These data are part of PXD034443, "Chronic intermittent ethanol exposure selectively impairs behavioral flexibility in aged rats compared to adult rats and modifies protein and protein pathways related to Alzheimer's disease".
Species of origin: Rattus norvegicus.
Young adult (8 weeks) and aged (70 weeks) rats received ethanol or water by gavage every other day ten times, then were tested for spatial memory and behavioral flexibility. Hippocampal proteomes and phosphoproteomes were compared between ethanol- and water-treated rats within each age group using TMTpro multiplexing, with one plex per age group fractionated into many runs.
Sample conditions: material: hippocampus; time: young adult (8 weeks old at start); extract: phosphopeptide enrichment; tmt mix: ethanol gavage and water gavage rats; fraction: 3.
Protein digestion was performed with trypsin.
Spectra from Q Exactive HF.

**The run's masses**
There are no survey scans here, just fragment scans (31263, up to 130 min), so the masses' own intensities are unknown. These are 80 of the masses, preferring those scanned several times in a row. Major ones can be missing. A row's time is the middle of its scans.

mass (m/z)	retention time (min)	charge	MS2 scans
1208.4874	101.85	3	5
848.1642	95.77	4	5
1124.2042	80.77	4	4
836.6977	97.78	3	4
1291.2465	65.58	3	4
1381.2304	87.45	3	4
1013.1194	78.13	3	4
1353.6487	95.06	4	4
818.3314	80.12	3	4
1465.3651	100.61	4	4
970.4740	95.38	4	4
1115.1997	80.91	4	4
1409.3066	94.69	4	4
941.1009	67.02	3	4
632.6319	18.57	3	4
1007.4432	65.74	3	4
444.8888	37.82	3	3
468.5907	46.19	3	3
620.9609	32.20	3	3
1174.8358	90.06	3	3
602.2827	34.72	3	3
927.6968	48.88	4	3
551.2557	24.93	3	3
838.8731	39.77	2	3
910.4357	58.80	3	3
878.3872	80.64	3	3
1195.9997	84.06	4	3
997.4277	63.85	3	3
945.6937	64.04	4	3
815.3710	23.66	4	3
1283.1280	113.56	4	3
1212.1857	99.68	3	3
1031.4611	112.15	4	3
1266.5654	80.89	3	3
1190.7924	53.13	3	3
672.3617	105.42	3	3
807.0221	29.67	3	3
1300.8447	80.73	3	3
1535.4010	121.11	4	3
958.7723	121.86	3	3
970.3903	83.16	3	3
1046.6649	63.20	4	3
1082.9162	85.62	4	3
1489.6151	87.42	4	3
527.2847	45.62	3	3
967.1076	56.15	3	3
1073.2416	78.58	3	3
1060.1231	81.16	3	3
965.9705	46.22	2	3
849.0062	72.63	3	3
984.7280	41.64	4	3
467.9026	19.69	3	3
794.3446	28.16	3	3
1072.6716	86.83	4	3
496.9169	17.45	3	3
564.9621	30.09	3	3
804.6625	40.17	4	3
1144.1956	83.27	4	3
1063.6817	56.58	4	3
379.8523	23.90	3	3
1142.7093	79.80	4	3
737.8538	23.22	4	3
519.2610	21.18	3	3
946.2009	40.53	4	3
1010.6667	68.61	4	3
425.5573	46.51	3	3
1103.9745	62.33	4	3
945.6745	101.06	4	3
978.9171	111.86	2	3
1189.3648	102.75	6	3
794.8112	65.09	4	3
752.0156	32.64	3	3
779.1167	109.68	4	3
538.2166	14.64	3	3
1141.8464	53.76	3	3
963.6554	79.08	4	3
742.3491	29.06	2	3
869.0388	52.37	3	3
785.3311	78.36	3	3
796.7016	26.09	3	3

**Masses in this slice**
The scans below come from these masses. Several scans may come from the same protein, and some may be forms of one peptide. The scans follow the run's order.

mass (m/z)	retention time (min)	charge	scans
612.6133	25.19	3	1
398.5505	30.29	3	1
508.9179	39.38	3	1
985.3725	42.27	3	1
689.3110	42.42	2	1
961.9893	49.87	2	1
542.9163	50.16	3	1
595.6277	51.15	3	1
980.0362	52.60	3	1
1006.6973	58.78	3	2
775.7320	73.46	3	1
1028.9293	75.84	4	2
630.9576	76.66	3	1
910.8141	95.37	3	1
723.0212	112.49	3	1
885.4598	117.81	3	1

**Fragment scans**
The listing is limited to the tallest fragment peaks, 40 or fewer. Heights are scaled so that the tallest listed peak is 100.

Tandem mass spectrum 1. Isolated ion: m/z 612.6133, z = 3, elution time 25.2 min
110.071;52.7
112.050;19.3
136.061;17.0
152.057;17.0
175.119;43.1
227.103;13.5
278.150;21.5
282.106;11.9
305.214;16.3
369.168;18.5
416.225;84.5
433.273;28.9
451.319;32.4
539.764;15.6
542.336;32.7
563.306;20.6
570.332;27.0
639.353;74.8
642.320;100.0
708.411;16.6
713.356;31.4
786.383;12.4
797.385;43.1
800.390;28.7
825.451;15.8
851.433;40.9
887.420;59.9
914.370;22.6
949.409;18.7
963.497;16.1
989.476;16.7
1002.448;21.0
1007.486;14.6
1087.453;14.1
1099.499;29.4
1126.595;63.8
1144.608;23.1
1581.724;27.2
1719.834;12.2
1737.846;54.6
Ions assigned: {"H immonium": 110.071, "y1": 175.119, "internal PE": 227.103, "intact tag": 305.214, "b4²⁺": 369.168, "y4": 416.225, "b2": 433.273, "a3": 542.336, "b3": 570.332, "b4-H3PO4": 639.353, "y6": 642.320, "y7": 713.356, "y8": 800.390, "b6-H3PO4": 851.433, "y9": 887.420, "b6": 949.409, "y10": 1002.448, "y11": 1099.499}
Sequences that fit:
1. (tmtpro)-AGHS(ph)PDSSAPEPGSR (0.99)

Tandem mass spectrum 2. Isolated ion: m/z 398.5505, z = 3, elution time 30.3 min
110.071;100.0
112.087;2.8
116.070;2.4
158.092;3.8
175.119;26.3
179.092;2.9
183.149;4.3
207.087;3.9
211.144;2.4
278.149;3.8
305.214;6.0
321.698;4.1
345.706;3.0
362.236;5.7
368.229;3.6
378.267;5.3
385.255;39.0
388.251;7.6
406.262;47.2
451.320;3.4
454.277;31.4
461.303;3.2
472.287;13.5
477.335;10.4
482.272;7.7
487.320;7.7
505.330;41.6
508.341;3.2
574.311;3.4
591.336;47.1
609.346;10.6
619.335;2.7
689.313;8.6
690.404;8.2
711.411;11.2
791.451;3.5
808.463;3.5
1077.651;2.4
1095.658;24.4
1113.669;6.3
Ions assigned: {"H immonium": 110.071, "R-NH3 immonium": 112.087, "y1-NH3": 158.092, "y1": 175.119, "internal PI-CO": 183.149, "internal PI": 211.144, "intact tag": 305.214, "b3²⁺": 321.698, "y6-H3PO4²⁺": 345.706, "y3-NH3": 368.229, "a1": 378.267, "y3": 385.255, "b1": 406.262, "y4-H3PO4": 454.277, "a2": 477.335, "b2-H2O": 487.320, "b2": 505.330, "y5-H3PO4": 591.336, "y5": 689.313, "y6-H3PO4": 690.404, "b4-H3PO4": 711.411, "b5-H3PO4": 808.463}
Sequences that fit:
1. (tmtpro)-TVHS(ph)PIR (0.99)

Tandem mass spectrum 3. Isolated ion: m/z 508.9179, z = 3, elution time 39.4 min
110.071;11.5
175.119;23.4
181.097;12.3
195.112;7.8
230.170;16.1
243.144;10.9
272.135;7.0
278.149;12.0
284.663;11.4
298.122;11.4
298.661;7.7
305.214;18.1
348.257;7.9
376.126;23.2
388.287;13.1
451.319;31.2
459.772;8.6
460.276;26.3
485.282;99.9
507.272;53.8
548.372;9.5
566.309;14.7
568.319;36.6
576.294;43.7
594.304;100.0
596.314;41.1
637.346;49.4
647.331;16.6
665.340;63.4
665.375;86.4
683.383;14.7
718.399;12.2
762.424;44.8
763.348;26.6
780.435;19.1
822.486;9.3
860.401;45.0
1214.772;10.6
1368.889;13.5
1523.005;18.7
Ions assigned: {"y1": 175.119, "internal PP": 195.112, "y4²⁺": 243.144, "y2-NH3": 272.135, "y5-H3PO4²⁺": 284.663, "intact tag": 305.214, "internal PPT(ph)": 376.126, "y4": 485.282, "b2": 507.272, "a3": 566.309, "y5-H3PO4": 568.319, "b3-H2O": 576.294, "b3": 594.304, "a4": 637.346, "b4-H2O": 647.331, "b4": 665.340, "y6-H3PO4": 665.375, "y7-H3PO4": 762.424, "y6": 763.348, "y7": 860.401}
Sequences that fit:
1. (tmtpro)-SDSAPPT(ph)PVNR (0.99)

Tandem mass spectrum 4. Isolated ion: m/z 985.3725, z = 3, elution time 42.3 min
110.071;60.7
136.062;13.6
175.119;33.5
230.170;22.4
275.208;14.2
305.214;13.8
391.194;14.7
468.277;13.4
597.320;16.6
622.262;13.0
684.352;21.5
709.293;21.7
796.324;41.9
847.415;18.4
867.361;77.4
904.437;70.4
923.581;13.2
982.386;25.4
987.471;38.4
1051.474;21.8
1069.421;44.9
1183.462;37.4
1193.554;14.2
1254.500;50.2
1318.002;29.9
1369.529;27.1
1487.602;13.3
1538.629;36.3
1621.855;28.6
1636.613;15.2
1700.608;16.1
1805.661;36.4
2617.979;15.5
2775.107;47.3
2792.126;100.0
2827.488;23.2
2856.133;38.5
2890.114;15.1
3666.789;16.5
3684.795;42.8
Ions assigned: {"H immonium": 110.071, "y1": 175.119, "intact tag": 305.214, "y3": 391.194, "b1": 468.277, "b2": 597.320, "y5": 622.262, "b3": 684.352, "y6": 709.293, "y7": 796.324, "b4": 847.415, "y8": 867.361, "b5": 904.437, "y9": 982.386, "b6-CH4SO": 987.471, "b6": 1051.474, "y10": 1069.421, "y11": 1183.462, "y12": 1254.500, "y13": 1369.529, "b10-H3PO4": 1487.602, "b11-CH4SO": 1636.613, "b11": 1700.608, "y17-H3PO4": 1805.661}
Sequences that fit:
1. (tmtpro)-YESYGM(ox)HS(ph)DDDANSDASSAC(cam)SER (0.99)

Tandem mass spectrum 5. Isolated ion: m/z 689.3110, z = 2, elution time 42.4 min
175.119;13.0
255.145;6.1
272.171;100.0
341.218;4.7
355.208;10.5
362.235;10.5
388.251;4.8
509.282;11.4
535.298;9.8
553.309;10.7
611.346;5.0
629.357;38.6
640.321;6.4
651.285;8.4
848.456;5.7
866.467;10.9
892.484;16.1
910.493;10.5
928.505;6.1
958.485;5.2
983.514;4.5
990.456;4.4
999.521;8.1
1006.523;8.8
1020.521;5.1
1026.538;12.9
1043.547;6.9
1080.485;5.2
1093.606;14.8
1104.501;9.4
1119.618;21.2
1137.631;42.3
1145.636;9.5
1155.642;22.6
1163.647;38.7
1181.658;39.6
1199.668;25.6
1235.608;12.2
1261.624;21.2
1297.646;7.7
Ions assigned: {"y1": 175.119, "y2-NH3": 255.145, "y2": 272.171, "y3-H3PO4": 355.208, "b1": 362.235, "y5-H3PO4": 553.309, "b4-H3PO4": 629.357, "parent-H3PO4²⁺": 640.321, "y5": 651.285}
Sequences that fit:
1. (tmtpro)-GPTS(ph)PTT(ph)PR (0.90)
2. (tmtpro)-GPT(ph)SPTT(ph)PR (0.05)

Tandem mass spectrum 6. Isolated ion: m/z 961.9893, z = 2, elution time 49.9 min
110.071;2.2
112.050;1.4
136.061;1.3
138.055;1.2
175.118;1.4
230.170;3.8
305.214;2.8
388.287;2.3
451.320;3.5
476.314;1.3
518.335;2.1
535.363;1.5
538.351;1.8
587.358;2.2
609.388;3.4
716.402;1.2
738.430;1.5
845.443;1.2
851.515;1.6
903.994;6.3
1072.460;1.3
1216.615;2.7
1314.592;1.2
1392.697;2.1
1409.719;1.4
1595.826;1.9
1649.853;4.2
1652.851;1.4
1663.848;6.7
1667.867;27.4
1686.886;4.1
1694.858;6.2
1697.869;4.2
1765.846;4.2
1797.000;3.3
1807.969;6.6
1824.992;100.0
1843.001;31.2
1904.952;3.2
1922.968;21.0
Ions assigned: {"intact tag": 305.214, "y1": 451.320, "b2": 518.335, "y2": 538.351, "b3-H3PO4": 587.358, "y3": 609.388, "b4-H3PO4": 716.402, "y4": 738.430, "b5-H3PO4": 845.443, "y5": 851.515, "b6": 1072.460, "b8-H3PO4": 1216.615, "b8": 1314.592, "parent": 1922.968}
Sequences that fit:
1. (tmtpro)-GRS(ph)EEELEASK(tmtpro) (0.90)

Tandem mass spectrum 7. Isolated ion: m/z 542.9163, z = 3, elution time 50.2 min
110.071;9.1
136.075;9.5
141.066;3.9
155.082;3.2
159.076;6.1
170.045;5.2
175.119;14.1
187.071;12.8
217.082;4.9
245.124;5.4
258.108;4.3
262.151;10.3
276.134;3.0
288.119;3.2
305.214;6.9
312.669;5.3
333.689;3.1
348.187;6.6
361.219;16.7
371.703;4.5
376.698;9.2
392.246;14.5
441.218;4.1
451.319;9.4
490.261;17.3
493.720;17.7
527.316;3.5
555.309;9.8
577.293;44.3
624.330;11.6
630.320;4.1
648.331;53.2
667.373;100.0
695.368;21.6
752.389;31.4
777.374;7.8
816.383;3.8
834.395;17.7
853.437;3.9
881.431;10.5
Ions assigned: {"Y immonium": 136.075, "internal AS-H2O": 141.066, "internal AS": 159.076, "y1": 175.119, "internal GE": 187.071, "internal SE": 217.082, "y2-NH3": 245.124, "internal AGE": 258.108, "y2": 262.151, "internal EAS": 288.119, "intact tag": 305.214, "y3": 361.219, "b1": 392.246, "y4": 490.261, "a2": 527.316, "b2": 555.309, "y5": 577.293, "b3-H3PO4": 624.330, "y6-H2O": 630.320, "y6": 648.331, "b4-H3PO4": 695.368, "b5-H3PO4": 752.389, "y7": 777.374, "y8-H2O": 816.383, "y8": 834.395, "b6-H3PO4": 881.431}
Sequences that fit:
1. (tmtpro)-SYS(ph)AGEASEVSR (0.99)

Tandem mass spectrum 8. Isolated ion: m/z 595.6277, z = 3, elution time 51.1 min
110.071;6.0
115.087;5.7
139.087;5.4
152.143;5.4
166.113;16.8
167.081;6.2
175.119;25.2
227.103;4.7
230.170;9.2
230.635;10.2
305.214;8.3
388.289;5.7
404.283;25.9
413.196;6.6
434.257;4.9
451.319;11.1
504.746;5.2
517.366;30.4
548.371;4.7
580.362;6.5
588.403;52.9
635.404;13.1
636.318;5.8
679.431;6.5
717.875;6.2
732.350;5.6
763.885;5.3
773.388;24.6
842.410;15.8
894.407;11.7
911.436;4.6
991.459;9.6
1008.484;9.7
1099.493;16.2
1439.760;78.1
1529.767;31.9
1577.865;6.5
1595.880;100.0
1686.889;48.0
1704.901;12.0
Ions assigned: {"y2²⁺": 166.113, "y1": 175.119, "y3²⁺": 230.635, "intact tag": 305.214, "b1": 404.283, "b2": 517.366, "b3": 588.403, "y6": 773.388, "y7-H3PO4": 842.410, "y9-H3PO4": 1099.493}
Sequences that fit:
1. (tmtpro)-VLAPC(cam)S(ph)PSEERR (0.95)

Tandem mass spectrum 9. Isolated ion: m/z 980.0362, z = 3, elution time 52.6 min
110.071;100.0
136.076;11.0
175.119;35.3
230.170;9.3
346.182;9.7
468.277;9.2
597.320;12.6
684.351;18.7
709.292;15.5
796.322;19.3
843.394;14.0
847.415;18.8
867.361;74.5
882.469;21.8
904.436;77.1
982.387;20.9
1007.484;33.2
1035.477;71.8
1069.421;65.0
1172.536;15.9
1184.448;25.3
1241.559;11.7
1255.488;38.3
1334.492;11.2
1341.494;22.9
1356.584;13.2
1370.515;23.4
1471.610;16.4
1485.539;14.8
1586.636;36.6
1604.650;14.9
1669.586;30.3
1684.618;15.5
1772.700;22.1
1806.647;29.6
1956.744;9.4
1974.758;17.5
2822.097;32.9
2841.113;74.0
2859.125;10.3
Relative to scan 4, this peptide measures about 16.01 Da lighter. Shared peaks include that scan's b4, b5, y1, y6, y7, y8, y9 and y10. Shifted by that mass: scan 4's b6 to 1035.477, b11 to 1684.618.
Ions assigned: {"H immonium": 110.071, "Y immonium": 136.076, "y1": 175.119, "b1": 468.277, "b2": 597.320, "b3": 684.351, "y6": 709.292, "y7": 796.322, "b4": 847.415, "y8": 867.361, "b5": 904.436, "y9": 982.387, "a6": 1007.484, "b6": 1035.477, "y10": 1069.421, "b7": 1172.536, "b8-H3PO4": 1241.559, "b9-H3PO4": 1356.584, "b10-H3PO4": 1471.610, "b11-H3PO4": 1586.636, "b11": 1684.618}
Sequences that fit:
1. (tmtpro)-YESYGMHS(ph)DDDANSDASSAC(cam)SER (0.85)

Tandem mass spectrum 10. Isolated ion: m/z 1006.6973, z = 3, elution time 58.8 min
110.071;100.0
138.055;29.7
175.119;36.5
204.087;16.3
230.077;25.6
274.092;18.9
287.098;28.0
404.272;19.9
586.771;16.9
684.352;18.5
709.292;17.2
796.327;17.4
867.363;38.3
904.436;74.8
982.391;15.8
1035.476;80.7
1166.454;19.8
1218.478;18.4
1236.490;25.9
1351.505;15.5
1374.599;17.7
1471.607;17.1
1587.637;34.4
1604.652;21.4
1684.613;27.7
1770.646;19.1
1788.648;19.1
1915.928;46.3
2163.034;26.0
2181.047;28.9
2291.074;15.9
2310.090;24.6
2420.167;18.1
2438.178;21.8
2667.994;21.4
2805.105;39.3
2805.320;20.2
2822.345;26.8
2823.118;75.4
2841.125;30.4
Compared with scan 9, the neutral mass is about 79.98 Da heavier. Shared peaks include that scan's b5, b6, b11, y1, y6, y7, y8 and y9.
Ions assigned: {"H immonium": 110.071, "y1": 175.119, "b7²⁺": 586.771, "b3": 684.352, "y6": 709.292, "y7": 796.327, "y8": 867.363, "b5": 904.436, "y9": 982.391, "b6": 1035.476, "y12-H3PO4": 1236.490, "y13-H3PO4": 1351.505, "b10-H3PO4": 1471.607, "b11": 1684.613}
Sequences that fit:
1. (tmtpro)-YESYGMHS(ph)DDDANS(ph)DASSAC(cam)SER (0.99)

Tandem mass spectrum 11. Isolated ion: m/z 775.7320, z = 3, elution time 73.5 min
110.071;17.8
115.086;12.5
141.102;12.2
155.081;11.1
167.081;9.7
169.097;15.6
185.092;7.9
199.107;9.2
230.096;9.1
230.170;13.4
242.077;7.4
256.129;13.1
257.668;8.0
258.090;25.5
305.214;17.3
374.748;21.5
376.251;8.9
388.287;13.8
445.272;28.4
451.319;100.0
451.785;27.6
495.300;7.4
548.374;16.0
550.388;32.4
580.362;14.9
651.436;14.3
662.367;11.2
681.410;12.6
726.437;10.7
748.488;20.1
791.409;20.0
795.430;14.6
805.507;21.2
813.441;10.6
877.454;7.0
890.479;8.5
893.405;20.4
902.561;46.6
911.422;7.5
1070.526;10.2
Ions assigned: {"internal PA-CO": 141.102, "internal PG": 155.081, "internal PS-H2O": 167.081, "internal PA": 169.097, "internal PS": 185.092, "internal PT": 199.107, "internal PC(cam)-CO": 230.096, "internal PAS": 256.129, "internal PC(cam)": 258.090, "intact tag": 305.214, "y4²⁺": 374.748, "b1": 376.251, "b2-H3PO4": 445.272, "y1": 451.319, "y6²⁺": 451.785, "y7²⁺": 495.300, "y2": 550.388, "y3": 651.436, "y4": 748.488, "y5": 805.507, "b6-H3PO4": 813.441, "b6-H2O": 893.405, "y6": 902.561, "b6": 911.422, "b8-H3PO4": 1070.526}
Sequences that fit:
1. (tmtpro)-AS(ph)PPSSPC(cam)PASPGPTVK(tmtpro) (0.90)
2. (tmtpro)-ASPPSS(ph)PC(cam)PASPGPTVK(tmtpro) (0.05)

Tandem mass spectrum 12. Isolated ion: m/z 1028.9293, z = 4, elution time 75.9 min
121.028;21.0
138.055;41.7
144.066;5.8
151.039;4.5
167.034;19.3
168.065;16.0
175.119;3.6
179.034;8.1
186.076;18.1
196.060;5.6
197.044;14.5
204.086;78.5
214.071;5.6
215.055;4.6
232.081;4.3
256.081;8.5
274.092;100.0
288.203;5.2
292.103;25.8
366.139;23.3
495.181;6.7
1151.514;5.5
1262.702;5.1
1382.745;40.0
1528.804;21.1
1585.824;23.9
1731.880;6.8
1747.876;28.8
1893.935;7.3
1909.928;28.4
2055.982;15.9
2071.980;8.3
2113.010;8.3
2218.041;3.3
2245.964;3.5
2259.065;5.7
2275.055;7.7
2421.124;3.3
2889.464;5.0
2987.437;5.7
Ions assigned: {"y1": 175.119, "y2": 288.203, "b8": 1151.514}
Sequences that fit:
1. (tmtpro)-SEEDSGNQSC(cam)EQIPDGGAGGGGSDSEAESSQS(ph)NLDLR picked at isotope +2 (0.15)
2. (tmtpro)-SEEDSGNQSC(cam)EQIPDGGAGGGGSDSEAES(ph)SQSNLDLR picked at isotope +2 (0.15)
3. (tmtpro)-SEEDSGNQSC(cam)EQIPDGGAGGGGSDSEAESS(ph)QSNLDLR picked at isotope +2 (0.10)
4. (tmtpro)-SEEDSGNQSC(cam)EQIPDGGAGGGGSDS(ph)EAESSQSNLDLR picked at isotope +2 (0.05)

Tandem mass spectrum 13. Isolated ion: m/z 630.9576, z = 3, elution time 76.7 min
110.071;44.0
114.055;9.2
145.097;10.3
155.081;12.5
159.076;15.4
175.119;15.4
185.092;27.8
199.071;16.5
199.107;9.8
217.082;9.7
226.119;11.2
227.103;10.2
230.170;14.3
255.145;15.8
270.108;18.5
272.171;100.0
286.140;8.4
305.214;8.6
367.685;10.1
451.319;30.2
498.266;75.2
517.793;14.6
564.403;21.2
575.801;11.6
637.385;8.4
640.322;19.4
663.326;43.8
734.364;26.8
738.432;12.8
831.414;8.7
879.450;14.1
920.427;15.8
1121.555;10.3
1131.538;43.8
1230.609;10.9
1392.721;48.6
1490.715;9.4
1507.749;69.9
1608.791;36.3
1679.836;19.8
Ions assigned: {"b1": 114.055, "y1": 175.119, "b2": 185.092, "internal TD-H2O": 199.071, "internal EP-CO": 199.107, "internal TD": 217.082, "internal EP": 227.103, "y2-NH3": 255.145, "y2": 272.171, "b3": 286.140, "y4": 498.266, "y10-H3PO4²⁺": 575.801, "y11-H3PO4²⁺": 640.322, "y12-H3PO4": 1392.721, "y13-H3PO4": 1507.749, "y14-H3PO4": 1608.791, "y15-H3PO4": 1679.836}
Sequences that fit:
1. (ac)-AATDLERIS(ph)NAEPEPR (0.99)

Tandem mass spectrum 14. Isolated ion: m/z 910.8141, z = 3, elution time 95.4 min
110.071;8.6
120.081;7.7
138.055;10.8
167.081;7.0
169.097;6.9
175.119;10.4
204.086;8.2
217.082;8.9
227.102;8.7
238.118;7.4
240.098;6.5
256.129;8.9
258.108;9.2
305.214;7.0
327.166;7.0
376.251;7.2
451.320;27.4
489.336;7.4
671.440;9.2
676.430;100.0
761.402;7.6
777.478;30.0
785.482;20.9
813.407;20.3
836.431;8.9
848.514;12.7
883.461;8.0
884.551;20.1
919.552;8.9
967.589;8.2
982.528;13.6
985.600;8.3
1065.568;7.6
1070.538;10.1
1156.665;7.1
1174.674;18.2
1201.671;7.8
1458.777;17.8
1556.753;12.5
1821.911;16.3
Ions assigned: {"internal SE": 217.082, "internal EP": 227.102, "internal PSA-H2O": 238.118, "internal EQ-H2O": 240.098, "internal PSA": 256.129, "internal EQ": 258.108, "intact tag": 305.214, "internal TPQ": 327.166, "b1": 376.251, "y1": 451.320, "b2": 489.336, "b4-H3PO4": 671.440, "y3": 676.430, "y4": 777.478, "b5-H3PO4": 785.482, "y5": 848.514, "b5": 883.461, "b6-H3PO4": 884.551, "y6": 919.552, "b6": 982.528, "b7-H3PO4": 985.600, "b7-H2O": 1065.568, "y9-H2O": 1156.665, "y9": 1174.674, "b9-H3PO4": 1201.671, "b11-H3PO4": 1458.777, "b11": 1556.753}
Sequences that fit:
1. (tmtpro)-ALS(ph)LNVTSEQEPSAAATPQK(tmtpro) (0.99)

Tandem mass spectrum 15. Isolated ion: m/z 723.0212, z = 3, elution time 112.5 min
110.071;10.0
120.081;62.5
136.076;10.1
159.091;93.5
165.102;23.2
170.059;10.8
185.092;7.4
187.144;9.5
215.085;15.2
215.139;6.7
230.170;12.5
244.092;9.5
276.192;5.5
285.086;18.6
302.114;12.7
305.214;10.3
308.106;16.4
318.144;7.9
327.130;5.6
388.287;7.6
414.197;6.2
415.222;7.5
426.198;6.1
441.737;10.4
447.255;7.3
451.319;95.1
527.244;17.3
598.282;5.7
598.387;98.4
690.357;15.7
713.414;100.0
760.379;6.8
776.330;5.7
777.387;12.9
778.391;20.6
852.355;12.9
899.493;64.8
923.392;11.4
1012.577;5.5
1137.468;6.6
Ions assigned: {"F immonium": 120.081, "W immonium": 159.091, "internal TI-CO": 187.144, "internal TI": 215.139, "internal DGA": 244.092, "internal WD": 302.114, "intact tag": 305.214, "b2": 308.106, "y4-NH3²⁺": 441.737, "y1": 451.319, "y2": 598.387, "y3": 713.414, "b8": 852.355, "y4": 899.493, "b9": 923.392, "y5": 1012.577, "b11-H2O": 1137.468}
Sequences that fit:
1. FC(cam)TTGIDGAMTIWDFK(tmtpro) (0.99)

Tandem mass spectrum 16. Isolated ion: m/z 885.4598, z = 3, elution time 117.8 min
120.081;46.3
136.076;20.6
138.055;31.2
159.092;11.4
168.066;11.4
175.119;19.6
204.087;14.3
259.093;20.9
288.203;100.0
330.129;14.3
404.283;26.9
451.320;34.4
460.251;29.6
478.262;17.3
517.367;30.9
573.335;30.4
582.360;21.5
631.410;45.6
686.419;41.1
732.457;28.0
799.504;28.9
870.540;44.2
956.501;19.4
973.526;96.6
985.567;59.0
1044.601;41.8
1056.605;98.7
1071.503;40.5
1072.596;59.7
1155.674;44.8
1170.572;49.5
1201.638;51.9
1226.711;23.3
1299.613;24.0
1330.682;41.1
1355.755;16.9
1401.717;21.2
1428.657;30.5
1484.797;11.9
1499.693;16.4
Ions assigned: {"y1": 175.119, "internal EE": 259.093, "y2": 288.203, "internal EEA": 330.129, "b1": 404.283, "y4": 460.251, "b2": 517.367, "y5": 573.335, "b3": 631.410, "y6": 686.419, "b4": 732.457, "y7": 799.504, "y8": 870.540, "b7-H3PO4": 973.526, "y9": 985.567, "y10": 1056.605, "b7": 1071.503, "b8-H3PO4": 1072.596, "y11": 1155.674, "b8": 1170.572, "b9-H3PO4": 1201.638, "y12": 1226.711, "b9": 1299.613, "b10-H3PO4": 1330.682, "y13": 1355.755, "b11-H3PO4": 1401.717, "b10": 1428.657, "y14": 1484.797, "b11": 1499.693}
Sequences that fit:
1. (tmtpro)-VLNTGS(ph)DVEEAVADALLLGDIR (0.90)
2. (tmtpro)-VLNT(ph)GSDVEEAVADALLLGDIR (0.10)

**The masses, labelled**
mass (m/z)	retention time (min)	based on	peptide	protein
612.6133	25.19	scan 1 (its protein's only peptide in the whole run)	(tmtpro)-AGHS(ph)PDSSAPEPGSR	Aatk (rests on one peptide)
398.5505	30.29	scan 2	(tmtpro)-TVHS(ph)PIR	Mical3
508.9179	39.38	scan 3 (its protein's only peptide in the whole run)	(tmtpro)-SDSAPPT(ph)PVNR	Ralgapb (rests on one peptide)
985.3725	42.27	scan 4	(tmtpro)-YESYGM(ox)HS(ph)DDDANSDASSAC(cam)SER	Clasp2
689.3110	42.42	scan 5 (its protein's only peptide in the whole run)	(tmtpro)-GPTS(ph)PTT(ph)PR (site uncertain)	Npdc1 (rests on one peptide)
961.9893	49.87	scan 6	(tmtpro)-GRS(ph)EEELEASK(tmtpro)	Mical3
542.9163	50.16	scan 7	(tmtpro)-SYS(ph)AGEASEVSR	Hecw1
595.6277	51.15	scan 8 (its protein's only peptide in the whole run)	(tmtpro)-VLAPC(cam)S(ph)PSEERR	Itpkb (rests on one peptide)
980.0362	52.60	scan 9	(tmtpro)-YESYGMHS(ph)DDDANSDASSAC(cam)SER	Clasp2
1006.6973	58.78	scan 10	(tmtpro)-YESYGMHS(ph)DDDANS(ph)DASSAC(cam)SER	Clasp2
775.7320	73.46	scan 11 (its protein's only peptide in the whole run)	(tmtpro)-AS(ph)PPSSPC(cam)PASPGPTVK(tmtpro) (site uncertain)	Slc7a4 (rests on one peptide)
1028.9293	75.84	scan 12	(tmtpro)-SEEDSGNQSC(cam)EQIPDGGAGGGGSDSEAESSQS(ph)NLDLR picked at isotope +2 (only a guess)	Hecw1, if the peptide is right
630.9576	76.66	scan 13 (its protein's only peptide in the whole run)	(ac)-AATDLERIS(ph)NAEPEPR	Septin8 (rests on one peptide)
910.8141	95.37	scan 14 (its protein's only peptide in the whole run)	(tmtpro)-ALS(ph)LNVTSEQEPSAAATPQK(tmtpro)	Ahctf1 (rests on one peptide)
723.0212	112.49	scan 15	FC(cam)TTGIDGAMTIWDFK(tmtpro)	Arpc1a
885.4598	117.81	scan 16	(tmtpro)-VLNTGS(ph)DVEEAVADALLLGDIR (site uncertain)	Clasp2

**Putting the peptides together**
- Scans 2 and 6: 2 peptides of F-actin monooxygenase (Mical3, A0A8I6A4K7). These scans cover residues 1126-1136 and 1418-1424 of its 2200 residues.
- Scans 4, 9, 10 and 16: 2 peptides of CLIP-associating protein 2 (Clasp2, Q99JD4). These scans cover residues 576-597 and 607-629 of its 1286 residues.